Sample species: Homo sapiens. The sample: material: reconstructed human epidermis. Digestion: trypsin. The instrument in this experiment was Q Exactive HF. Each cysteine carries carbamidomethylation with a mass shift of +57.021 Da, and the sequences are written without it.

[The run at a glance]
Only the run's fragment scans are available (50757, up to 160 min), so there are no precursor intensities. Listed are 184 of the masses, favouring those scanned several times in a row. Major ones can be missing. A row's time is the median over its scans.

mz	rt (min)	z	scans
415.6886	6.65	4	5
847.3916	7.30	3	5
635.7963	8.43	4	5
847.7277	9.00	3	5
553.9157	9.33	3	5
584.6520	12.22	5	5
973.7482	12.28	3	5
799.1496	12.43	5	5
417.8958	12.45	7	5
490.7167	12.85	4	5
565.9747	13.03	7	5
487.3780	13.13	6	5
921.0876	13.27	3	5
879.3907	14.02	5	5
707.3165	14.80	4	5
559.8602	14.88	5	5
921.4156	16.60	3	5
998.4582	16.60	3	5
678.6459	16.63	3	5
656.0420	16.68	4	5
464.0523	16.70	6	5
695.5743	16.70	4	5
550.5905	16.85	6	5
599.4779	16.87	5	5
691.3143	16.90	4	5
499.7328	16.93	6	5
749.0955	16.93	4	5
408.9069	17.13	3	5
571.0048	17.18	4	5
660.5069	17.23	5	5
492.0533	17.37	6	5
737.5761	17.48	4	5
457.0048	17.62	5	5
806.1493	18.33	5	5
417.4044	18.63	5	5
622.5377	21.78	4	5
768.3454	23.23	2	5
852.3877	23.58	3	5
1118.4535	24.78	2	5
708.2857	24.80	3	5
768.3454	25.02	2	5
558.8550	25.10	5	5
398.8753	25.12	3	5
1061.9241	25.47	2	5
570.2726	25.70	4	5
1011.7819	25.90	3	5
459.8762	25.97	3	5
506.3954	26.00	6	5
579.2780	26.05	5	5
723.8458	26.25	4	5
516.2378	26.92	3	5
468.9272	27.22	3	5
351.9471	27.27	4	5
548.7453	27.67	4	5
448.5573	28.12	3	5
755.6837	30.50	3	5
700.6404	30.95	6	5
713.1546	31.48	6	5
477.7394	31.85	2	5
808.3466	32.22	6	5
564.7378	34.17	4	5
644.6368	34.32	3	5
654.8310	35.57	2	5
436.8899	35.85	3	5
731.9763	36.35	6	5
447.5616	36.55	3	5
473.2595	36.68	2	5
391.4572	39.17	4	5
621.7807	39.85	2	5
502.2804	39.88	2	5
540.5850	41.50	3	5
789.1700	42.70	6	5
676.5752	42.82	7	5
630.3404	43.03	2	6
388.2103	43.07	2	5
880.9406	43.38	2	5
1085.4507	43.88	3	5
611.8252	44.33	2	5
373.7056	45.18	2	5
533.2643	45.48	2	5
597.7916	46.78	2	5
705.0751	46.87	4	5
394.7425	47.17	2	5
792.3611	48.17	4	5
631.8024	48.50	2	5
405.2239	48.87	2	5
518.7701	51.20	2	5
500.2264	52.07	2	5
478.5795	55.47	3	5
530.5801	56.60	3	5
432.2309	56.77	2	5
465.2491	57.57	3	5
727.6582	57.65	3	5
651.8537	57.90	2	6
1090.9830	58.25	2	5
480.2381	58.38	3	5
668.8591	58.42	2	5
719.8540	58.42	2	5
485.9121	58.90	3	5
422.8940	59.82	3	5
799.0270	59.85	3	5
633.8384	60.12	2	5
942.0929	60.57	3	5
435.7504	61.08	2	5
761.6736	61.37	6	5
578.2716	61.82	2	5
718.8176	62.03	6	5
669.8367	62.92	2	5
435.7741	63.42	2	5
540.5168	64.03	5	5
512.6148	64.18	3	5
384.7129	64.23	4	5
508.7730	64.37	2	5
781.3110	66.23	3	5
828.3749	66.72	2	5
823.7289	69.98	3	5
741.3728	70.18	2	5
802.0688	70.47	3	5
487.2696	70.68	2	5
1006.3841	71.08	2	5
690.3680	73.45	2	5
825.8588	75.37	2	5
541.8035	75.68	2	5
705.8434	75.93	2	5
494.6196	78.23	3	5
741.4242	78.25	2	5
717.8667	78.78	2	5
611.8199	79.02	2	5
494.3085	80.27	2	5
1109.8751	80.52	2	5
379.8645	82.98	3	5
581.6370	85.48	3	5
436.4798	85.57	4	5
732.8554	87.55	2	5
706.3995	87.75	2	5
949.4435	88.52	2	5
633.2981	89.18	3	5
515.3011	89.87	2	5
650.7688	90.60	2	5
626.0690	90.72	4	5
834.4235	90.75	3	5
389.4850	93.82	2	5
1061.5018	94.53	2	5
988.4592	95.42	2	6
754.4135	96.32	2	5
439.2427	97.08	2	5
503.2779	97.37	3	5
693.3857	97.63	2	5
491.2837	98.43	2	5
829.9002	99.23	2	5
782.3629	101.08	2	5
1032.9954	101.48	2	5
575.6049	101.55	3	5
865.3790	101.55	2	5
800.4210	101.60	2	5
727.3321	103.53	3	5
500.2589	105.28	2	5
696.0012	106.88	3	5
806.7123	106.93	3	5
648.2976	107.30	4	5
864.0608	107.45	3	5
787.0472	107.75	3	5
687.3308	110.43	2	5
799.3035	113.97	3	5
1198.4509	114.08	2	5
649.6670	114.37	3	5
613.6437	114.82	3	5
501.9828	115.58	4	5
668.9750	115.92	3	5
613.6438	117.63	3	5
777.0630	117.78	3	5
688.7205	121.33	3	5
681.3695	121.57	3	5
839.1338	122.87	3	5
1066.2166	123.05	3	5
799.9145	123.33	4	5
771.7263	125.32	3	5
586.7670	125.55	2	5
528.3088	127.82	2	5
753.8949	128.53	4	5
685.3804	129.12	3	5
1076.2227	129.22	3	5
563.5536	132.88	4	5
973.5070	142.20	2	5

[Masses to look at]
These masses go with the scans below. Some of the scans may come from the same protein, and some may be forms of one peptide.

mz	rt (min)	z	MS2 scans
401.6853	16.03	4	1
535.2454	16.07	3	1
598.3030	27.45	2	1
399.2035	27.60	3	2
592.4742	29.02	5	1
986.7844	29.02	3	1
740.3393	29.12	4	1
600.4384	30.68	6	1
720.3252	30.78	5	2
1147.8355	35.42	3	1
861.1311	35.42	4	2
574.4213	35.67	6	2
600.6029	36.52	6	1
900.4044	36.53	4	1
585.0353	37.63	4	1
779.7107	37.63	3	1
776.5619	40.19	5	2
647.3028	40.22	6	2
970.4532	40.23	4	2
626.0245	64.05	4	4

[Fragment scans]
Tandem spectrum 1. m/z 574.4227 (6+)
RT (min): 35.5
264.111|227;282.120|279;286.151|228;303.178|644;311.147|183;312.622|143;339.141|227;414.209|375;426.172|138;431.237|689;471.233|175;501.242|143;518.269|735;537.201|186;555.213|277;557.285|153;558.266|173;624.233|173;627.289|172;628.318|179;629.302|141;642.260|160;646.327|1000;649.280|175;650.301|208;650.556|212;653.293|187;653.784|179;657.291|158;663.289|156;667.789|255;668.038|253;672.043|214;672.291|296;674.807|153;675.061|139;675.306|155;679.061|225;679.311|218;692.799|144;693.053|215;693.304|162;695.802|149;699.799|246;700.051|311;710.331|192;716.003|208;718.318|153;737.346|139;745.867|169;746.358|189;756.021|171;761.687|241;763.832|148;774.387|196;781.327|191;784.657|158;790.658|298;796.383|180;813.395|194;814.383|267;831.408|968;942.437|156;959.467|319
Peak identities: 303.178: y2+ +QR, 431.237: y3+ +Q, 518.269: y4+ +S, 646.327: y6+ +AG, 774.387: y7+ +Q, 831.408: y8+ +G, 959.467: y9+ +Q, 745.867: y14++, 796.383: y15++ +T, 716.003: y20+++, 761.687: y21+++ +H, 339.141: b4+, 426.172: b5+ +S, 555.213: b6+ +E, 790.658: b23+++, 286.151: y2-NH3+, 414.209: y3-NH3+, 501.242: y4-NH3+, 557.285: y5-H2O+, 558.266: y5-NH3+, 628.318: y6-H2O+, 629.302: y6-NH3+, 813.395: y8-H2O+, 814.383: y8-NH3+, 942.437: y9-NH3+, 471.233: y9-H2O++, 737.346: y14-NH3++, 537.201: b6-H2O+, 624.233: b7-H2O+, 312.622: b7-H2O++, 311.147: a4+, 264.111: int SGH-H2O, 282.120: int SGH
Peptide candidates:
1. GSGHSESSDSEVHSWGSHTHSGHIQGQAGSQQR | secure

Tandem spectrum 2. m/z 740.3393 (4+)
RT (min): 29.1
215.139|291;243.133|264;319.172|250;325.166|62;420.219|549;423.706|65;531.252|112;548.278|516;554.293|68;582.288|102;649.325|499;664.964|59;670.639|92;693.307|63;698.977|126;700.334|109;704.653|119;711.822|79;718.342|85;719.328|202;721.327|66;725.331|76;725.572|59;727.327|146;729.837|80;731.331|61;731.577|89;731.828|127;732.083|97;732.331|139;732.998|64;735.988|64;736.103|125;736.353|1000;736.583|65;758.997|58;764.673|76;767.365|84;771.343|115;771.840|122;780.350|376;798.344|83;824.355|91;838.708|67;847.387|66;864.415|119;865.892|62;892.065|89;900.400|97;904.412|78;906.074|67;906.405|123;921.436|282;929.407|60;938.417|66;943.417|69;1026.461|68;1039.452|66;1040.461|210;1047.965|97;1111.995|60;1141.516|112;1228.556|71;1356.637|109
Peak identities: 319.172: y3+ +GSR, 420.219: y4+ +T, 548.278: y5+ +Q, 649.325: y6+ +T, 325.166: y6++, 736.353: y7+ +S, 864.415: y8+ +Q, 921.436: y9+ +G, 1228.556: y12+ +SGY, 711.822: y14++ +GH, 780.350: y15++ +H, 731.331: y21+++, 838.708: y24+++ +HGQ, 906.074: y26+++ +TT, 243.133: b2+ +LE, 582.288: b5+ +TTH, 767.365: b7+ +GQ, 1040.461: b10+ +TGD, 1141.516: b11+ +T, 865.892: b16++, 1047.965: b20++, 698.977: b20+++, 1111.995: b21++ +Q, 531.252: y5-NH3+, 718.342: y7-H2O+, 719.328: y7-NH3+, 847.387: y8-NH3+, 423.706: y8-H2O++, 904.412: y9-NH3+, 771.343: y15-H2O++, 771.840: y15-NH3++, 900.400: b17-H2O++, 929.407: b18-NH3++, 1039.452: b20-NH3++, 215.139: a2+, 554.293: a5+, 906.405: y26+++ isotope
Peptide candidates:
1. LETTHGQTGDTTR(+0.98)HGHSGYGQSTQTGSR | probable

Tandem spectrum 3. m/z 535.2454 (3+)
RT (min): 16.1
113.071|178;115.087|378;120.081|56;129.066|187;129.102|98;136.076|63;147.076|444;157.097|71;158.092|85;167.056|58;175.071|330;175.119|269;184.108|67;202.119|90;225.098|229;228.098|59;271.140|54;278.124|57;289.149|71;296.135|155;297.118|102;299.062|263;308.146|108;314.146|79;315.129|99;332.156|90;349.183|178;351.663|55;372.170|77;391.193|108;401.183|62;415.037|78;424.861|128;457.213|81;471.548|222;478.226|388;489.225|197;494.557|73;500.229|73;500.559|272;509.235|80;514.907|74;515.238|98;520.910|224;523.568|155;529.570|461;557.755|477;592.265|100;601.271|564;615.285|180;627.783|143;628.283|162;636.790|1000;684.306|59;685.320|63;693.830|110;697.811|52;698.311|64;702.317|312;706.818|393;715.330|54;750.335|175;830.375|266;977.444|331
Peak identities: 175.119: y1+ +R, 391.193: y3+ +SE, 478.226: y4+ +S, 615.285: y5+ +H, 308.146: y5++, 702.317: y6+ +S, 351.663: y6++, 830.375: y7+ +Q, 977.444: y8+ +F, 489.225: y8++, 557.755: y9++ +H, 601.271: y10++ +S, 636.790: y11++ +A, 424.861: y11+++, 715.330: y12++ +R(+0.98), 175.071: b2+ +SS, 332.156: b3+ +R(+0.98), 314.146: b6++ +ASH, 158.092: y1-NH3+, 684.306: y6-H2O+, 592.265: y10-H2O++, 627.783: y11-H2O++, 706.818: y12-NH3++, 750.335: y13-NH3++, 315.129: b3-NH3+, 147.076: a2+, 529.570: precursor-NH3+++, 225.098: int SH, 278.124: int ASH-H2O, 296.135: int ASH, 500.229: int SHFQ, 120.081: immonium F, 628.283: y11-H2O++ isotope
Peptide candidates:
1. SSR(+0.98)ASHFQSHSSER | probable

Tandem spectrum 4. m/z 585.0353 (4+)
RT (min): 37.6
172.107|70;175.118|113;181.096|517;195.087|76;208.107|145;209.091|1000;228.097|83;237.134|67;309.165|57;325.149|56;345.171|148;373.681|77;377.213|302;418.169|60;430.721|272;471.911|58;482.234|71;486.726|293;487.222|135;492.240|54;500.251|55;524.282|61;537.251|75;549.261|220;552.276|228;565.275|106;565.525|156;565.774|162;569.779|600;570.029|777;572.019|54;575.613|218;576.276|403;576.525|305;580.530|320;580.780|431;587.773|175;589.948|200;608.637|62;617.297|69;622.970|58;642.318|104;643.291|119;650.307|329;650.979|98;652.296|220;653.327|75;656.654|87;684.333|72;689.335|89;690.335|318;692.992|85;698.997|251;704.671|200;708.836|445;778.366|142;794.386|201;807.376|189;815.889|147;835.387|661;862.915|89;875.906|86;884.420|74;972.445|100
Peak identities: 175.118: y1+ +R, 377.213: y3+ +TT, 492.240: y4+ +D, 549.261: y5+ +G, 650.307: y6+ +T, 778.366: y7+ +Q, 835.387: y8+ +G, 972.445: y9+ +H, 486.726: y9++, 537.251: y10++ +T, 587.773: y11++ +T, 652.296: y12++ +E, 708.836: y13++ +L, 815.889: y15++ +GR(+0.98), 884.420: y16++ +H, 589.948: y16+++, 622.970: y17+++ +V, 656.654: y18+++ +T, 704.671: y20+++ +GS, 643.291: y12-H2O++, 807.376: y15-NH3++, 875.906: y16-NH3++, 208.107: b2-H2O+, 209.091: b2-NH3+, 552.276: b6-H2O+, 689.335: b7-H2O+, 345.171: b7-H2O++, 373.681: b8-H2O++, 580.530: precursor-H2O++++, 580.780: precursor-NH3++++, 195.087: int HG, 237.134: int VH
Peptide candidates:
1. QPGSTVHGR(+0.98)LETTHGQTGDTTR | probable

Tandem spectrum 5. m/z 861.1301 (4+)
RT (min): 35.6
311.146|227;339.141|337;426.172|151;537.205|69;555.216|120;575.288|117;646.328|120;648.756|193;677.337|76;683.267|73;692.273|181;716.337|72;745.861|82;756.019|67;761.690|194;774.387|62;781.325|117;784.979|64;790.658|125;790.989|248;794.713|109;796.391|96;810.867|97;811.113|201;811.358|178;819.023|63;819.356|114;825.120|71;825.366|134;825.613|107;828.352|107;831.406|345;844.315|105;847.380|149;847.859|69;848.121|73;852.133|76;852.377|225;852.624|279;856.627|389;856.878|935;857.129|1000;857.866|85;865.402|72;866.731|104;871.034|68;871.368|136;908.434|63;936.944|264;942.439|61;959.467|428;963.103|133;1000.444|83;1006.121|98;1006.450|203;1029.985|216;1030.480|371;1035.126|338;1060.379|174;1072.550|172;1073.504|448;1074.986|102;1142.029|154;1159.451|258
The same neutral mass as scan 1, at another charge and at about the same time. Recurring here: scan 1's b23+++, y6+, y7+, y8+, y9+, y14++, y15++ and y21+++.
Peak identities: 575.288: y5+, 646.328: y6+ +A, 774.387: y7+ +Q, 831.406: y8+ +G, 959.467: y9+ +Q, 1072.550: y10+ +I, 677.337: y13++ +SGH, 745.861: y14++ +H, 796.391: y15++ +T, 908.434: y17++ +SH, 936.944: y18++ +G, 1029.985: y19++ +W, 1073.504: y20++ +S, 1142.029: y21++ +H, 761.690: y21+++, 794.713: y22+++ +V, 866.731: y24+++ +SE, 963.103: y27+++ +SSD, 1006.121: y28+++ +E, 1035.126: y29+++ +S, 825.120: y31++++ +GH, 339.141: b4+, 426.172: b5+ +S, 555.216: b6+ +E, 844.315: b9+ +SSD, 1060.379: b11+ +SE, 1159.451: b12+ +V, 648.756: b13++ +H, 692.273: b14++ +S, 790.658: b23+++, 828.352: b24+++ +I, 871.034: b25+++ +Q, 942.439: y9-NH3+, 537.205: b6-H2O+, 683.267: b14-H2O++, 311.146: a4+, 856.627: precursor-H2O++++, 856.878: precursor-NH3++++, 790.989: b23+++ isotope, 825.366: y31++++ isotope, 825.613: y31++++ 2nd isotope, 857.129: precursor-NH3++++ isotope, 871.368: b25+++ isotope, 1006.450: y28+++ isotope, 1030.480: y19++ isotope
Peptide candidates:
1. GSGHSESSDSEVHSWGSHTHSGHIQGQAGSQQR | secure

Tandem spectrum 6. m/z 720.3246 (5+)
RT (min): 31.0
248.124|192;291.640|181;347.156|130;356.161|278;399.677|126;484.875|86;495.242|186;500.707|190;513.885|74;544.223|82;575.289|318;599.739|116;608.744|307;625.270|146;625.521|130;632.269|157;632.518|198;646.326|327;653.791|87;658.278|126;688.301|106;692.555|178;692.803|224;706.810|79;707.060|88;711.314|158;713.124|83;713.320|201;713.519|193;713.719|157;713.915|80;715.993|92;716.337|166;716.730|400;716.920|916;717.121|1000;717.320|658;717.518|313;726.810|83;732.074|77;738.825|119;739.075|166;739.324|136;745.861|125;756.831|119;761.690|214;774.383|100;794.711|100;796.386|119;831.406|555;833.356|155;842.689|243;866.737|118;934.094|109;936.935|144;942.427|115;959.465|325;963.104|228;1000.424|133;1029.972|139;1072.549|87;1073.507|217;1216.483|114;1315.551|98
Against scan 1, this peptide measures about 156.09 Da heavier. Recurring here: scan 1's y6+, y7+, y8+, y9+, y14++, y15++ and y21+++. Moved by the same mass, divided by the ion's charge: that scan's b4+ to 495.242 (b5+ here), b6+ to 711.314 (b7+ here), b23+++ to 842.689 (b24+++ here).
Peak identities: 575.289: y5+, 646.326: y6+ +A, 774.383: y7+ +Q, 831.406: y8+ +G, 959.465: y9+ +Q, 1072.549: y10+ +I, 745.861: y14++, 796.386: y15++ +T, 936.935: y18++ +GSH, 1073.507: y20++ +SW, 761.690: y21+++ +H, 794.711: y22+++ +V, 866.737: y24+++ +SE, 934.094: y26+++ +SD, 963.104: y27+++ +S, 495.242: b5+, 248.124: b5++, 291.640: b6++ +S, 711.314: b7+ +E, 356.161: b7++, 399.677: b8++ +S, 500.707: b10++ +SD, 544.223: b11++ +S, 1216.483: b12+ +E, 608.744: b12++, 1315.551: b13+ +V, 658.278: b13++, 726.810: b14++ +H, 484.875: b14+++, 513.885: b15+++ +S, 842.689: b24+++, 347.156: b7-H2O++, 599.739: b12-H2O++, 716.920: precursor-NH3^5, 717.121: precursor-NH3^5 isotope, 717.320: precursor-NH3^5 2nd isotope, 717.518: precursor-NH3^5 3rd isotope
Peptide candidates:
1. RGSGHSESSDSEVHSWGSHTHSGHIQGQAGSQQR | secure

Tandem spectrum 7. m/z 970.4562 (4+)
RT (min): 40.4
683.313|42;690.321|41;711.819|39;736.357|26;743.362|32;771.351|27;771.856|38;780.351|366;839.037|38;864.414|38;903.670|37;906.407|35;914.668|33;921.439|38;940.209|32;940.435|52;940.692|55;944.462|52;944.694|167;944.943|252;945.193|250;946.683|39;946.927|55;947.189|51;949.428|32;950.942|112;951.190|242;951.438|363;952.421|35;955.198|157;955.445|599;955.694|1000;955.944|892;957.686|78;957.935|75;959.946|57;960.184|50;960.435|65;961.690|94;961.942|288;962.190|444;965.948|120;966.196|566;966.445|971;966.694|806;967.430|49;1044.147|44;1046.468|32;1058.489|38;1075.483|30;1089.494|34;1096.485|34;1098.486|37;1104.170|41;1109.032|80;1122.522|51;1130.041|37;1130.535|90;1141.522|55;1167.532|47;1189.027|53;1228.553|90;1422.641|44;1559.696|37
Peak identities: 736.357: y7+, 864.414: y8+ +Q, 921.439: y9+ +G, 1141.522: y11+ +GY, 1228.553: y12+ +S, 683.313: y13++ +H, 1422.641: y14+ +G, 711.819: y14++, 1559.696: y15+ +H, 780.351: y15++, 1189.027: y23++, 771.351: y15-H2O++, 950.942: y18-NH3++, 690.321: b7-NH3+, 965.948: precursor-NH3++++, 771.856: y15-H2O++ isotope, 951.438: y18-NH3++ isotope, 966.196: precursor-NH3++++ isotope, 966.445: precursor-NH3++++ 2nd isotope, 966.694: precursor-NH3++++ 3rd isotope
Peptide candidates:
1. QPGSTVHGRLETTHGQ(+0.98)TGDTTRHGHSGYGQSTQTGSR with an M+1 precursor | uncertain
2. QPGSTVHGRLETTHGQTGDTTRHGHSGYGQSTQTGSR with an M+2 precursor | outside chance
3. Q(+0.98)PGSTVHGRLETTHGQTGDTTRHGHSGYGQSTQTGSR with an M+1 precursor | outside chance
A deamidated peptide is hard to tell from a heavier isotope of the unmodified one.

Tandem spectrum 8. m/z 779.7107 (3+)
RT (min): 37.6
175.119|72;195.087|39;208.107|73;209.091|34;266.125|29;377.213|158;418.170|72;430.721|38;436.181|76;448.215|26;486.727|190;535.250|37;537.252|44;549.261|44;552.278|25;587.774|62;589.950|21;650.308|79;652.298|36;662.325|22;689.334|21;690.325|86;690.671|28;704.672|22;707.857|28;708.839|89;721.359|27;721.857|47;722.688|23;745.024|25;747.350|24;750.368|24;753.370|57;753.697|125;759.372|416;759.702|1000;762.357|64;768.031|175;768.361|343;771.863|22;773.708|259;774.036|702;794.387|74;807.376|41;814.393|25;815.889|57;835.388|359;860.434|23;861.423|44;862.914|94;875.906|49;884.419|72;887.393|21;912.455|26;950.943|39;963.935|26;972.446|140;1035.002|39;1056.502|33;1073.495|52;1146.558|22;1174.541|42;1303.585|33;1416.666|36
The same neutral mass as scan 4, in a different charge state and at about the same time. The peaks in common include scan 4's y9++, y10++, y11++, y12++, y13++, y15++, y16++ and y20+++.
Peak identities: 175.119: y1+ +R, 377.213: y3+ +TT, 549.261: y5+ +GD, 650.308: y6+ +T, 835.388: y8+ +GQ, 972.446: y9+ +H, 486.727: y9++, 1073.495: y10+ +T, 537.252: y10++, 1174.541: y11+ +T, 587.774: y11++, 1303.585: y12+ +E, 652.298: y12++, 1416.666: y13+ +L, 708.839: y13++, 815.889: y15++ +GR(+0.98), 884.419: y16++ +H, 1056.502: y20++, 704.672: y20+++, 807.376: y15-NH3++, 875.906: y16-NH3++, 208.107: b2-H2O+, 209.091: b2-NH3+, 552.278: b6-H2O+, 689.334: b7-H2O+, 690.325: b7-NH3+, 1146.558: b11-NH3+, 771.863: b15-NH3++, 773.708: precursor-H2O+++, 774.036: precursor-NH3+++, 195.087: int HG
Peptide candidates:
1. QPGSTVHGR(+0.98)LETTHGQTGDTTR | probable

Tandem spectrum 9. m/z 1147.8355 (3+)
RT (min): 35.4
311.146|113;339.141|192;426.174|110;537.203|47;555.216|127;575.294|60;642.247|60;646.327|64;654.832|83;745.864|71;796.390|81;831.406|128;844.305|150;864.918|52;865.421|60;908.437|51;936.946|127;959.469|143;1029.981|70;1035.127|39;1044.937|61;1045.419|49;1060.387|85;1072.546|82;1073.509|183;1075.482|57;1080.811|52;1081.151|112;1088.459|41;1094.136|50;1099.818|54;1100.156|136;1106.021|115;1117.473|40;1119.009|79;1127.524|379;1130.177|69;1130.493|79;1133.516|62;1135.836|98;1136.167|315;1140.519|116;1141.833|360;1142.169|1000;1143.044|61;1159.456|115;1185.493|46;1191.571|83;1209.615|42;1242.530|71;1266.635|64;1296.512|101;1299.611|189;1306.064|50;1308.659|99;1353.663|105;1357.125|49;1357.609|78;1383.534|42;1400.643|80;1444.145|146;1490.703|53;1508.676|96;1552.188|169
Same neutral mass as scan 5, in a different charge state and at about the same time. Recurring here: that scan's y9+, y10+, y14++, y15++, y17++, y18++, y19++ and y20++.
Peak identities: 575.294: y5+, 646.327: y6+ +A, 831.406: y8+ +GQ, 959.469: y9+ +Q, 1072.546: y10+ +I, 1209.615: y11+ +H, 1266.635: y12+ +G, 1353.663: y13+ +S, 1490.703: y14+ +H, 745.864: y14++, 796.390: y15++ +T, 864.918: y16++ +H, 908.437: y17++ +S, 936.946: y18++ +G, 1029.981: y19++ +W, 1073.509: y20++ +S, 1191.571: y22++ +VH, 1299.611: y24++ +SE, 1357.125: y25++ +D, 1400.643: y26++ +S, 1444.145: y27++ +S, 1508.676: y28++ +E, 1552.188: y29++ +S, 1080.811: y30+++ +H, 1099.818: y31+++ +G, 339.141: b4+, 426.174: b5+ +S, 555.216: b6+ +E, 642.247: b7+ +S, 844.305: b9+ +SD, 1060.387: b11+ +SE, 1159.456: b12+ +V, 1296.512: b13+ +H, 1383.534: b14+ +S, 1044.937: b20++, 1088.459: b21++ +S, 1185.493: b23++ +GH, 1306.064: b25++ +IQ, 1133.516: y21-NH3++, 537.203: b6-H2O+, 311.146: a4+, 1141.833: precursor-H2O+++, 1142.169: precursor-NH3+++, 865.421: y16++ isotope, 1081.151: y30+++ isotope, 1100.156: y31+++ isotope
Peptide candidates:
1. GSGHSESSDSEVHSWGSHTHSGHIQGQAGSQQR | secure

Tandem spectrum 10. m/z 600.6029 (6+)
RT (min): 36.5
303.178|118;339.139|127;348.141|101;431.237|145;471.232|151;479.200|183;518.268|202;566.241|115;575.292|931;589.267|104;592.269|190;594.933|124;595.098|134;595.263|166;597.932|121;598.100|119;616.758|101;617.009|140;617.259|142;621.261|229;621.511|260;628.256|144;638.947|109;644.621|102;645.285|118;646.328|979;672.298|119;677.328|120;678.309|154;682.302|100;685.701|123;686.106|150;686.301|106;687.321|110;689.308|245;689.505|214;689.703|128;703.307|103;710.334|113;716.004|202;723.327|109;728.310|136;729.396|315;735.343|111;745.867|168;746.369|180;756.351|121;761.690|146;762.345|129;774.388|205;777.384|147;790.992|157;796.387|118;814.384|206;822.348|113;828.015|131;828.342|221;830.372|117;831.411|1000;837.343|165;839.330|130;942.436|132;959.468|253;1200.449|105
Against scan 6, this peptide measures about 0.99 Da heavier. The peaks in common include that scan's y5+, y6+, y7+, y8+, y9+, y14++, y15++ and y21+++.
Peak identities: 303.178: y2+ +QR, 431.237: y3+ +Q, 518.268: y4+ +S, 575.292: y5+ +G, 646.328: y6+ +A, 774.388: y7+ +Q, 831.411: y8+ +G, 959.468: y9+ +Q, 745.867: y14++, 796.387: y15++ +T, 716.004: y20+++, 761.690: y21+++ +H, 814.384: y8-NH3+, 942.436: y9-NH3+, 471.232: y9-H2O++, 479.200: b5-NH3+, 348.141: b7-NH3++, 1200.449: b12-NH3+, 339.139: int GSGH, 746.369: y14++ isotope
Peptide candidates:
1. R(+0.98)GSGHSESSDSEVHSWGSHTHSGHIQGQAGSQQR | probable

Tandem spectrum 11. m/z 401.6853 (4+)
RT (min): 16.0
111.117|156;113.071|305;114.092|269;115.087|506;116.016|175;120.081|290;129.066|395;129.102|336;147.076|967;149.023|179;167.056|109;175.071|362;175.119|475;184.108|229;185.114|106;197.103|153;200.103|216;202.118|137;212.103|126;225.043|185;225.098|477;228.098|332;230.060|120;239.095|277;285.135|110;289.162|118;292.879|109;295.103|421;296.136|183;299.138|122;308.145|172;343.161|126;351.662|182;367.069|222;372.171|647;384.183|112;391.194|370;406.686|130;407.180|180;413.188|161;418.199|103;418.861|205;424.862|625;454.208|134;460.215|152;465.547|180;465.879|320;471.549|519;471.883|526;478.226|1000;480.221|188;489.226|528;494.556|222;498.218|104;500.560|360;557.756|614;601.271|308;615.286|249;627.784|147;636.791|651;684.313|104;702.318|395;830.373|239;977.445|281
The same neutral mass as scan 3, in a different charge state and at about the same time. Recurring here: that scan's y6++, y7+, y8+, y8++, y9++, y10++, y11++ and y11+++.
Peak identities: 175.119: y1+ +R, 391.194: y3+ +SE, 478.226: y4+ +S, 615.286: y5+ +H, 308.145: y5++, 702.318: y6+ +S, 351.662: y6++, 830.373: y7+ +Q, 977.445: y8+ +F, 489.226: y8++, 557.756: y9++ +H, 372.171: y9+++, 601.271: y10++ +S, 636.791: y11++ +A, 424.862: y11+++, 175.071: b2+ +SS, 460.215: y4-H2O+, 299.138: y5-H2O++, 684.313: y6-H2O+, 406.686: y7-H2O++, 407.180: y7-NH3++, 480.221: y8-H2O++, 627.784: y11-H2O++, 147.076: a2+, 197.103: int SH-CO, 225.098: int SH, 285.135: int HF, 296.136: int ASH, 120.081: immonium F
Peptide candidates:
1. SSR(+0.98)ASHFQSHSSER | probable

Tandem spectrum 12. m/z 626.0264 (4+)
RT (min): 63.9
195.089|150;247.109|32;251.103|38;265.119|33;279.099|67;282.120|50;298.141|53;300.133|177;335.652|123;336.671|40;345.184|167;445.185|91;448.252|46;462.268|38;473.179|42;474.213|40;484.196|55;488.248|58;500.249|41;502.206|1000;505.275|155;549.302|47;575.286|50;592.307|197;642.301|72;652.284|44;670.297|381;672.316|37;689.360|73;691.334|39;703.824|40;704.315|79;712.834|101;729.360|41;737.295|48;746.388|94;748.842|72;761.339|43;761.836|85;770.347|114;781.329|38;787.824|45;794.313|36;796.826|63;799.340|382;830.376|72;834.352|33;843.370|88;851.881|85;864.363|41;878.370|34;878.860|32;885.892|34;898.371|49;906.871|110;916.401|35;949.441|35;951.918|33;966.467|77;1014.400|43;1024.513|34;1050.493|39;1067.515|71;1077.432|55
Peak identities: 448.252: y4+, 505.275: y5+ +G, 592.307: y6+ +S, 689.360: y7+ +P, 345.184: y7++, 746.388: y8+ +G, 966.467: y10+ +GY, 1067.515: y11+ +T, 712.834: y14++ +YGH, 770.347: y15++ +D, 851.881: y16++ +Y, 916.401: y17++ +E, 951.918: y18++ +A, 195.089: b2+ +HG, 282.120: b3+ +S, 445.185: b4+ +Y, 502.206: b5+ +G, 300.133: b6++ +P, 670.297: b7+ +A, 335.652: b7++, 799.340: b8+ +E, 1077.432: b10+ +YD, 796.826: b15++, 906.871: b17++ +YG, 488.248: y5-NH3+, 575.286: y6-NH3+, 336.671: y7-NH3++, 729.360: y8-NH3+, 949.441: y10-NH3+, 1050.493: y11-NH3+, 703.824: y14-H2O++, 704.315: y14-NH3++, 761.339: y15-H2O++, 761.836: y15-NH3++, 843.370: y16-NH3++, 484.196: b5-H2O+, 652.284: b7-H2O+, 781.329: b8-H2O+, 787.824: b15-H2O++, 474.213: a5+, 642.301: a7+, 251.103: int SY, 279.099: int YD, 298.141: int PAE, 473.179: int DYGH
Peptide candidates:
1. HGSYGPAEYDYGHTGYGPSGGSR(+0.98)K | probable

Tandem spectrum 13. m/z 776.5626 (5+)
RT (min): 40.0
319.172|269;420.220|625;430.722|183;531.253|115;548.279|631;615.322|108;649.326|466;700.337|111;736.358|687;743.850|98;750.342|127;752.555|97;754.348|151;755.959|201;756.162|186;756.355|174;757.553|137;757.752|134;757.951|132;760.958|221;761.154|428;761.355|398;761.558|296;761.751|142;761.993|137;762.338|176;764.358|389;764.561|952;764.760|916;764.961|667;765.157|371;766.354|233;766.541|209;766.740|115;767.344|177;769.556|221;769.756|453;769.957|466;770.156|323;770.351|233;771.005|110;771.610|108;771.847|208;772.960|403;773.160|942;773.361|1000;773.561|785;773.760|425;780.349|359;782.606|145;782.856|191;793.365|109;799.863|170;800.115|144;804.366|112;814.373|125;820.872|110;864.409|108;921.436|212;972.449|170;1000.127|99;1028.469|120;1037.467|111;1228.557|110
Peak identities: 319.172: y3+ +GSR, 420.220: y4+ +T, 548.279: y5+ +Q, 649.326: y6+ +T, 736.358: y7+ +S, 864.409: y8+ +Q, 1228.557: y12+, 780.349: y15++ +HGH, 531.253: y5-NH3+, 972.449: b19-NH3++, 772.960: precursor-NH3^5, 773.160: precursor-NH3^5 isotope, 773.361: precursor-NH3^5 2nd isotope, 773.561: precursor-NH3^5 3rd isotope
Peptide candidates:
1. Q(+0.98)PGSTVHGRLETTHGQTGDTTRHGHSGYGQSTQTGSR with an M+1 precursor | outside chance
2. QPGSTVHGRLETTHGQ(+0.98)TGDTTRHGHSGYGQSTQTGSR with an M+1 precursor | outside chance
3. QPGSTVHGRLETTHGQTGDTTRHGHSGYGQSTQTGSR with an M+2 precursor | outside chance
A deamidated peptide is hard to tell from a heavier isotope of the unmodified one.

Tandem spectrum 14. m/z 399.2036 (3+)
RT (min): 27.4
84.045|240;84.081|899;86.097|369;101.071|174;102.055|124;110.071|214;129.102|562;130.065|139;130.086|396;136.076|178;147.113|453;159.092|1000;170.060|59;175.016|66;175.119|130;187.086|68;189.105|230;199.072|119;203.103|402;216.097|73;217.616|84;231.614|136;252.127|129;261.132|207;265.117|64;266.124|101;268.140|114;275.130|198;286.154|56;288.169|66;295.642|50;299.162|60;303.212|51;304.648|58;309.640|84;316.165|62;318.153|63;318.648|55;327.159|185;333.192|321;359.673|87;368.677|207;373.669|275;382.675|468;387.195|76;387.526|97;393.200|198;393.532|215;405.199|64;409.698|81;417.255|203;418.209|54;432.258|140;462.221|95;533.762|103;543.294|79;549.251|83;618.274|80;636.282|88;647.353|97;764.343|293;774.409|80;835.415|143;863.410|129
Peak identities: 147.113: y1+ +K, 333.192: y2+ +W, 432.258: y3+ +V, 647.353: y5+ +SQ, 268.140: b2+ +(-17.03)-QR, 405.199: b3+ +H, 203.103: b3++, 462.221: b4+ +G, 231.614: b4++, 549.251: b5+ +S, 275.130: b5++, 636.282: b6+ +S, 318.648: b6++, 764.343: b7+ +Q, 382.675: b7++, 863.410: b8+ +V, 129.102: y1-H2O+, 130.086: y1-NH3+, 316.165: y2-NH3+, 543.294: y4-NH3+, 266.124: b5-H2O++, 618.274: b6-H2O+, 309.640: b6-H2O++, 373.669: b7-H2O++, 84.045: a1+, 835.415: a8+, 393.200: precursor-H2O+++, 393.532: precursor-NH3+++, 216.097: int SQ, 286.154: int VW, 84.081: immonium K-NH3, 101.071: immonium Q, 110.071: immonium H, 159.092: immonium W
Peptide candidates:
1. (-17.03)-QRHGSSQVWK | secure

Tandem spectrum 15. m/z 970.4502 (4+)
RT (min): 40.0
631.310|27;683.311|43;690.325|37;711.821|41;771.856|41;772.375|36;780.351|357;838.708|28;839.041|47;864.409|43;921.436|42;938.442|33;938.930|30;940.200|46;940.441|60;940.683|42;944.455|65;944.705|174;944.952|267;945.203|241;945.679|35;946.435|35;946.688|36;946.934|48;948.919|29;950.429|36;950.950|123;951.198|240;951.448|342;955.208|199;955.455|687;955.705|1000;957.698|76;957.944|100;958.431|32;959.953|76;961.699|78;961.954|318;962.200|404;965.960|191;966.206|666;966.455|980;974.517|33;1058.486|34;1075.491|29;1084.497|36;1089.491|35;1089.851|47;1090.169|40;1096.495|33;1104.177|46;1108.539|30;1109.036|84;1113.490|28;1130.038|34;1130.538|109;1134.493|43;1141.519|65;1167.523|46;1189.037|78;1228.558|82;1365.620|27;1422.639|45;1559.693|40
Peak identities: 864.409: y8+, 921.436: y9+ +G, 1084.497: y10+ +Y, 1141.519: y11+ +G, 1228.558: y12+ +S, 1365.620: y13+ +H, 683.311: y13++, 1422.639: y14+ +G, 711.821: y14++, 1559.693: y15+ +H, 780.351: y15++, 1189.037: y23++, 838.708: y24+++ +H, 631.310: y6-H2O+, 950.950: y18-NH3++, 690.325: b7-NH3+, 965.960: precursor-NH3++++, 839.041: y24+++ isotope, 951.448: y18-NH3++ isotope, 966.206: precursor-NH3++++ isotope, 966.455: precursor-NH3++++ 2nd isotope
Peptide candidates:
1. QPGSTVHGRLETTHGQ(+0.98)TGDTTRHGHSGYGQSTQTGSR with an M+1 precursor | uncertain
2. Q(+0.98)PGSTVHGRLETTHGQTGDTTRHGHSGYGQSTQTGSR with an M+1 precursor | outside chance
3. QPGSTVHGRLETTHGQTGDTTRHGHSGYGQSTQTGSR with an M+2 precursor | outside chance
A deamidated peptide is hard to tell from a heavier isotope of the unmodified one.

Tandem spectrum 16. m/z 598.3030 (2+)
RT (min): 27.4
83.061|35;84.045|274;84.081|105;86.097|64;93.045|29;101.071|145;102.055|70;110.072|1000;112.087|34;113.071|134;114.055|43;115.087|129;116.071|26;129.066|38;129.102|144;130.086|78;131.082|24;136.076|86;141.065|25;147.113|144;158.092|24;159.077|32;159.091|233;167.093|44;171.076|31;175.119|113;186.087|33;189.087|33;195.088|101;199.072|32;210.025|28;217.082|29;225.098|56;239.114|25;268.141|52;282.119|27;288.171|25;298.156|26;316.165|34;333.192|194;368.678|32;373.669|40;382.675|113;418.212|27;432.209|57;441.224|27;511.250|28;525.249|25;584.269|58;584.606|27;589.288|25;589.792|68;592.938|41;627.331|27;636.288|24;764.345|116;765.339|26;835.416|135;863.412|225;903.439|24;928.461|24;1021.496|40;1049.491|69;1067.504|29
The same neutral mass as scan 14, at another charge and at about the same time. Recurring here: that scan's b2+, b6+, b7+, b7++, b8+, y1+ and y2+.
Peak identities: 147.113: y1+ +K, 333.192: y2+ +W, 928.461: y8+, 268.141: b2+ +(-17.03)-QR, 636.288: b6+, 764.345: b7+ +Q, 382.675: b7++, 863.412: b8+ +V, 432.209: b8++, 1049.491: b9+ +W, 525.249: b9++, 129.102: y1-H2O+, 130.086: y1-NH3+, 316.165: y2-NH3+, 373.669: b7-H2O++, 84.045: a1+, 835.416: a8+, 1021.496: a9+, 589.792: precursor-NH3++, 167.093: int HG-CO, 195.088: int HG, 282.119: int HGS, 84.081: immonium K-NH3, 101.071: immonium Q, 110.072: immonium H, 112.087: immonium R-NH3, 159.091: immonium W
Peptide candidates:
1. (-17.03)-QRHGSSQVWK | secure

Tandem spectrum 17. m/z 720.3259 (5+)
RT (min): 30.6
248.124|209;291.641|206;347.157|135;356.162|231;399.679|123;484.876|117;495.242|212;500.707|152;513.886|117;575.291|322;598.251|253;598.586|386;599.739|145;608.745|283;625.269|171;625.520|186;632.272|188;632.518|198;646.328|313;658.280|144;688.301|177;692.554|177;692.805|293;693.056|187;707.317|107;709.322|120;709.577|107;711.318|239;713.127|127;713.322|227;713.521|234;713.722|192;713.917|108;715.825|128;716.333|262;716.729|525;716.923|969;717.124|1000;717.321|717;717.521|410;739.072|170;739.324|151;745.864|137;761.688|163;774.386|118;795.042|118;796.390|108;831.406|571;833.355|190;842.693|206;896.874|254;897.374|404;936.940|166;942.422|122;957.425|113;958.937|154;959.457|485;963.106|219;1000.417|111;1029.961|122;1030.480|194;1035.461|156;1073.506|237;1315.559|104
The same precursor as scan 6 and at about the same time. The peaks in common include that scan's y8+, y9+, y14++, y15++, y18++, y20++, y21+++ and y27+++.
Peak identities: 575.291: y5+, 646.328: y6+ +A, 774.386: y7+ +Q, 831.406: y8+ +G, 959.457: y9+ +Q, 745.864: y14++, 796.390: y15++ +T, 936.940: y18++ +GSH, 1073.506: y20++ +SW, 761.688: y21+++ +H, 963.106: y27+++, 495.242: b5+, 248.124: b5++, 291.641: b6++ +S, 711.318: b7+ +E, 356.162: b7++, 399.679: b8++ +S, 1000.417: b10+ +SD, 500.707: b10++, 608.745: b12++ +SE, 1315.559: b13+ +V, 658.280: b13++, 484.876: b14+++ +H, 513.886: b15+++ +S, 842.693: b24+++, 347.157: b7-H2O++, 599.739: b12-H2O++, 716.729: precursor-H2O^5, 716.923: precursor-NH3^5, 717.124: precursor-NH3^5 isotope, 717.321: precursor-NH3^5 2nd isotope, 717.521: precursor-NH3^5 3rd isotope
Peptide candidates:
1. RGSGHSESSDSEVHSWGSHTHSGHIQGQAGSQQR | secure

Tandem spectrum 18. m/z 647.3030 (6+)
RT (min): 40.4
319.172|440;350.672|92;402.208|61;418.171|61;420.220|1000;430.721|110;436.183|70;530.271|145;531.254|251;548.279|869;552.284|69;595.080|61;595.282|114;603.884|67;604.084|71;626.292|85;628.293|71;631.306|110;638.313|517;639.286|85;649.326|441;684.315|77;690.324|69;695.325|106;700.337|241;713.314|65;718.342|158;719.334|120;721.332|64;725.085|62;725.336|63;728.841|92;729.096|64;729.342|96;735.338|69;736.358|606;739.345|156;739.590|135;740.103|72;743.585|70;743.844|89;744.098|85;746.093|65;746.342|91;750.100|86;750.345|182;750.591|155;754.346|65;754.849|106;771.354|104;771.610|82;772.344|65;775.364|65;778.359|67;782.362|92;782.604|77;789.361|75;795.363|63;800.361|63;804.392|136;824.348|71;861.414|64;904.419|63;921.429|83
Peak identities: 319.172: y3+ +GSR, 420.220: y4+ +T, 548.279: y5+ +Q, 649.326: y6+ +T, 736.358: y7+ +S, 402.208: y4-H2O+, 530.271: y5-H2O+, 531.254: y5-NH3+, 718.342: y7-H2O+, 719.334: y7-NH3+, 904.419: y9-NH3+, 690.324: b7-NH3+, 436.183: int YGQS
Peptide candidates:
1. QPGSTVHGRLETTHGQ(+0.98)TGDTTRHGHSGYGQSTQTGSR with an M+1 precursor | outside chance
2. QPGSTVHGRLETTHGQTGDTTRHGHSGYGQSTQTGSR with an M+2 precursor | outside chance
3. Q(+0.98)PGSTVHGRLETTHGQTGDTTRHGHSGYGQSTQTGSR with an M+1 precursor | outside chance
A deamidated peptide is hard to tell from a heavier isotope of the unmodified one.

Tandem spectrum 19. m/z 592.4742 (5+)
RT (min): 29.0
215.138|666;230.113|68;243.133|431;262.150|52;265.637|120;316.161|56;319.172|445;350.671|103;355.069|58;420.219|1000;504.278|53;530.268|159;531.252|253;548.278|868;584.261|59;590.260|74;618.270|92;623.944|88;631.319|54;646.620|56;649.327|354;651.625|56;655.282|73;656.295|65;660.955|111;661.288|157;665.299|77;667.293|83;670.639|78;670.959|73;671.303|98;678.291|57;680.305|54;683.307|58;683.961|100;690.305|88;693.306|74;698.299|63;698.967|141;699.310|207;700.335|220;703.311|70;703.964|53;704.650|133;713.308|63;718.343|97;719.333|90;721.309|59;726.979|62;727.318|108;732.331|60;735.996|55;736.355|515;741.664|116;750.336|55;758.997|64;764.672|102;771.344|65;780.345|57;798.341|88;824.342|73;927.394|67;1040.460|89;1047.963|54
Peak identities: 262.150: y2+ +SR, 319.172: y3+ +G, 420.219: y4+ +T, 548.278: y5+ +Q, 649.327: y6+ +T, 736.355: y7+ +S, 683.307: y13++, 780.345: y15++ +HG, 243.133: b2+ +LE, 1040.460: b10+, 530.268: y5-H2O+, 531.252: y5-NH3+, 265.637: y5-H2O++, 631.319: y6-H2O+, 316.161: y6-H2O++, 718.343: y7-H2O+, 719.333: y7-NH3+, 703.311: y14-NH3++, 771.344: y15-H2O++, 750.336: b7-NH3+, 215.138: a2+, 230.113: int QT
Peptide candidates:
1. LETTHGQTGDTTRHGHSGYGQSTQTGSR with an M+1 precursor | outside chance
2. LETTHGQTGDTTR(+0.98)HGHSGYGQSTQTGSR | outside chance
A deamidated peptide is hard to tell from a heavier isotope of the unmodified one.

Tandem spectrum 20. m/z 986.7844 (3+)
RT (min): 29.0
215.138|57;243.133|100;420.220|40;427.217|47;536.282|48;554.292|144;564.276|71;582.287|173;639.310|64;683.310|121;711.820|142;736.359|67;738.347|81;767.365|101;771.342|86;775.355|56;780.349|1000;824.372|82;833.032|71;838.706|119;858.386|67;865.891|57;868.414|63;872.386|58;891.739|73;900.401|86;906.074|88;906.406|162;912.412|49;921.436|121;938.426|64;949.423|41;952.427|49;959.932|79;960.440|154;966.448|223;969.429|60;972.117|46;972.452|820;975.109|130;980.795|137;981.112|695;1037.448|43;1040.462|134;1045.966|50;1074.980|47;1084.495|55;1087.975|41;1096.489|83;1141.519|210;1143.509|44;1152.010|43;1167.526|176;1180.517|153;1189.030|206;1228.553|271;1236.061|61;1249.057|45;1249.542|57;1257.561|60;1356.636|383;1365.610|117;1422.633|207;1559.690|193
The same neutral mass as scan 2, at another charge and at about the same time. The peaks in common include that scan's b16++, y4+, y7+, y9+, y12+, y14++, y15++ and y26+++.
Peak identities: 420.220: y4+, 736.359: y7+ +STQ, 921.436: y9+ +GQ, 1084.495: y10+ +Y, 1228.553: y12+ +SG, 1365.610: y13+ +H, 683.310: y13++, 1422.633: y14+ +G, 711.820: y14++, 1559.690: y15+ +H, 780.349: y15++, 959.932: y18++ +TTR(+0.98), 1045.966: y20++ +GD, 1096.489: y21++ +T, 1189.030: y23++ +GQ, 1257.561: y24++ +H, 872.386: y25+++ +T, 906.074: y26+++ +T, 243.133: b2+ +LE, 582.287: b5+ +TTH, 639.310: b6+ +G, 767.365: b7+ +Q, 868.414: b8+ +T, 1040.462: b10+ +GD, 1141.519: b11+ +T, 865.891: b16++, 771.342: y15-H2O++, 1037.448: y20-NH3++, 1087.975: y21-NH3++, 1152.010: y22-NH3++, 1180.517: y23-NH3++, 1249.057: y24-NH3++, 427.217: b4-H2O+, 564.276: b5-H2O+, 900.401: b17-H2O++, 215.138: a2+, 554.292: a5+, 981.112: precursor-NH3+++, 906.406: y26+++ isotope, 960.440: y18++ isotope
Peptide candidates:
1. LETTHGQTGDTTR(+0.98)HGHSGYGQSTQTGSR | probable

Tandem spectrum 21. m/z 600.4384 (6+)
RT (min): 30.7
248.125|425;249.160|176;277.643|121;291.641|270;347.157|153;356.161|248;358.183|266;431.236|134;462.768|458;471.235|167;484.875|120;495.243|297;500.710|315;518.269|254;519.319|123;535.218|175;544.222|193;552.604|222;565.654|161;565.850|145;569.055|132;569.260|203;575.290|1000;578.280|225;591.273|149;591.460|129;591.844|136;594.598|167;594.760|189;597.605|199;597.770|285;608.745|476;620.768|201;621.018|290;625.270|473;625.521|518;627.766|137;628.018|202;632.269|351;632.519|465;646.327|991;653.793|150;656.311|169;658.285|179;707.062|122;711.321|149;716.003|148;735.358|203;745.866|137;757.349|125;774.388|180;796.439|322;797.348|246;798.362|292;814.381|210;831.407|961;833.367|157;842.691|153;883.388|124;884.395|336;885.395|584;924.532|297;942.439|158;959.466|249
Same neutral mass as scan 6, at another charge and at about the same time. The peaks in common include scan 6's b14+++, b24+++, y5+, y6+, y7+, y8+, y9+ and y14++.
Peak identities: 431.236: y3+ +QQR, 518.269: y4+ +S, 575.290: y5+ +G, 646.327: y6+ +A, 774.388: y7+ +Q, 831.407: y8+ +G, 959.466: y9+ +Q, 745.866: y14++, 716.003: y20+++, 358.183: b4+, 495.243: b5+ +H, 248.125: b5++, 291.641: b6++ +S, 711.321: b7+ +E, 356.161: b7++, 500.710: b10++ +SSD, 544.222: b11++ +S, 608.745: b12++ +E, 658.285: b13++ +V, 484.875: b14+++ +H, 842.691: b24+++, 814.381: y8-NH3+, 942.439: y9-NH3+, 471.235: y9-H2O++, 347.157: b7-H2O++, 535.218: b11-H2O++, 597.605: precursor-NH3^6, 597.770: precursor-NH3^6 isotope
Peptide candidates:
1. RGSGHSESSDSEVHSWGSHTHSGHIQGQAGSQQR | secure

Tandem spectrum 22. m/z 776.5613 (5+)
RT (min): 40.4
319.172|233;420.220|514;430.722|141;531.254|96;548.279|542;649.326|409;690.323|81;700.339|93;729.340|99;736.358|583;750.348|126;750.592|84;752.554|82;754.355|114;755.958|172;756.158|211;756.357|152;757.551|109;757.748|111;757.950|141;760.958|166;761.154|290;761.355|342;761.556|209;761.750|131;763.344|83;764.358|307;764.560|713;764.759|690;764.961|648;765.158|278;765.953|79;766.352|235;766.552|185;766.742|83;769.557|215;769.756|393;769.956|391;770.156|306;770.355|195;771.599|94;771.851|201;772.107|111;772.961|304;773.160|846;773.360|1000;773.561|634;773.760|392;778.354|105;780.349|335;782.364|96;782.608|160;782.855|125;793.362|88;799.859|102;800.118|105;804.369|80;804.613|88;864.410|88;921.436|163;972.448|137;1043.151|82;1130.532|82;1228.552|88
Peak identities: 319.172: y3+ +GSR, 420.220: y4+ +T, 548.279: y5+ +Q, 649.326: y6+ +T, 736.358: y7+ +S, 864.410: y8+ +Q, 921.436: y9+ +G, 1228.552: y12+ +SGY, 780.349: y15++ +HGH, 531.254: y5-NH3+, 690.323: b7-NH3+
Peptide candidates:
1. QPGSTVHGRLETTHGQTGDTTRHGHSGYGQSTQTGSR with an M+2 precursor | outside chance
2. QPGSTVHGRLETTHGQ(+0.98)TGDTTRHGHSGYGQSTQTGSR with an M+1 precursor | outside chance
3. Q(+0.98)PGSTVHGRLETTHGQTGDTTRHGHSGYGQSTQTGSR with an M+1 precursor | outside chance
A deamidated peptide is hard to tell from a heavier isotope of the unmodified one.

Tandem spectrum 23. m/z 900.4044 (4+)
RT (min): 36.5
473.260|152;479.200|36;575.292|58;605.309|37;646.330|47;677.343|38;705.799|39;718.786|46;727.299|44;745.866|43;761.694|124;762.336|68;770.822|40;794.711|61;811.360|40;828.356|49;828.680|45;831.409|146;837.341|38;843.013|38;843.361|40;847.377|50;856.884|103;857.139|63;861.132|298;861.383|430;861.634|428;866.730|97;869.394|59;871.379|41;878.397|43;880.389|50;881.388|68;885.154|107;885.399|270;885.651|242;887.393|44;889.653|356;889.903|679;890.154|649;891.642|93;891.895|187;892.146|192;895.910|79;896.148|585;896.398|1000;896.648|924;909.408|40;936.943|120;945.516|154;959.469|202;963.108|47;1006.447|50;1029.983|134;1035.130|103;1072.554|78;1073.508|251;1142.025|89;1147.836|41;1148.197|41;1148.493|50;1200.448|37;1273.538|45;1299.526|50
Same neutral mass as scan 10, at another charge and at about the same time. Shared peaks include that scan's y5+, y6+, y8+, y9+, y14++ and y21+++.
Peak identities: 575.292: y5+, 646.330: y6+ +A, 831.409: y8+ +GQ, 959.469: y9+ +Q, 1072.554: y10+ +I, 605.309: y11++ +H, 677.343: y13++ +SG, 745.866: y14++ +H, 936.943: y18++, 1029.983: y19++ +W, 1073.508: y20++ +S, 1142.025: y21++ +H, 761.694: y21+++, 794.711: y22+++ +V, 866.730: y24+++ +SE, 963.108: y27+++ +SSD, 1035.130: y29+++ +SE, 1147.836: y33+++, 861.132: y33++++, 727.299: b14++, 770.822: b15++ +S, 843.013: b24+++, 479.200: b5-NH3+, 1200.448: b12-NH3+, 1299.526: b13-NH3+, 718.786: b14-NH3++, 895.910: precursor-H2O++++, 896.148: precursor-NH3++++, 861.383: y33++++ isotope, 861.634: y33++++ 2nd isotope, 896.398: precursor-NH3++++ isotope, 896.648: precursor-NH3++++ 2nd isotope
Peptide candidates:
1. R(+0.98)GSGHSESSDSEVHSWGSHTHSGHIQGQAGSQQR | probable

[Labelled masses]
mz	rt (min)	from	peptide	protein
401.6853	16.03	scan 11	SSR(+0.98)ASHFQSHSSER	FLG2
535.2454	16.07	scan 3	SSR(+0.98)ASHFQSHSSER	FLG2
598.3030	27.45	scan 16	(-17.03)-QRHGSSQVWK	FLG2
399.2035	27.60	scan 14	(-17.03)-QRHGSSQVWK	FLG2
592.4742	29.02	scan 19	LETTHGQTGDTTRHGHSGYGQSTQTGSR with an M+1 precursor (only a guess)	FLG2, if the peptide is right
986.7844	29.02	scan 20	LETTHGQTGDTTR(+0.98)HGHSGYGQSTQTGSR	FLG2
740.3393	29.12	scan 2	LETTHGQTGDTTR(+0.98)HGHSGYGQSTQTGSR	FLG2
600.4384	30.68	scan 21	RGSGHSESSDSEVHSWGSHTHSGHIQGQAGSQQR	FLG2
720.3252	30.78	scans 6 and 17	RGSGHSESSDSEVHSWGSHTHSGHIQGQAGSQQR	FLG2
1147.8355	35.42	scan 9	GSGHSESSDSEVHSWGSHTHSGHIQGQAGSQQR	FLG2
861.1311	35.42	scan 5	GSGHSESSDSEVHSWGSHTHSGHIQGQAGSQQR	FLG2
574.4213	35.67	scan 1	GSGHSESSDSEVHSWGSHTHSGHIQGQAGSQQR	FLG2
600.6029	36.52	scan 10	R(+0.98)GSGHSESSDSEVHSWGSHTHSGHIQGQAGSQQR	FLG2
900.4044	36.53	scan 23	R(+0.98)GSGHSESSDSEVHSWGSHTHSGHIQGQAGSQQR	FLG2
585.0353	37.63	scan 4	QPGSTVHGR(+0.98)LETTHGQTGDTTR	FLG2
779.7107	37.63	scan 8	QPGSTVHGR(+0.98)LETTHGQTGDTTR	FLG2
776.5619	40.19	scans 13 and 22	QPGSTVHGRLETTHGQTGDTTRHGHSGYGQSTQTGSR with an M+2 precursor (uncertain)	FLG2
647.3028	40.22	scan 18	QPGSTVHGRLETTHGQ(+0.98)TGDTTRHGHSGYGQSTQTGSR with an M+1 precursor (only a guess)	FLG2, if the peptide is right
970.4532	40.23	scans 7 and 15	QPGSTVHGRLETTHGQ(+0.98)TGDTTRHGHSGYGQSTQTGSR with an M+1 precursor (uncertain)	FLG2
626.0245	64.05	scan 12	HGSYGPAEYDYGHTGYGPSGGSR(+0.98)K	FLG2

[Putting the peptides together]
- Scans 1, 2, 3, 4, 5, 6, 7, 8, 9, 10, 11, 12, 13, 14, 15, 16, 17, 20, 21, 22 and 23: 8 peptides of Filaggrin-2 (FLG2, Q5D862). These scans cover residues 2251-2369 of its 2391 residues. Scans 18 and 19 may belong here too.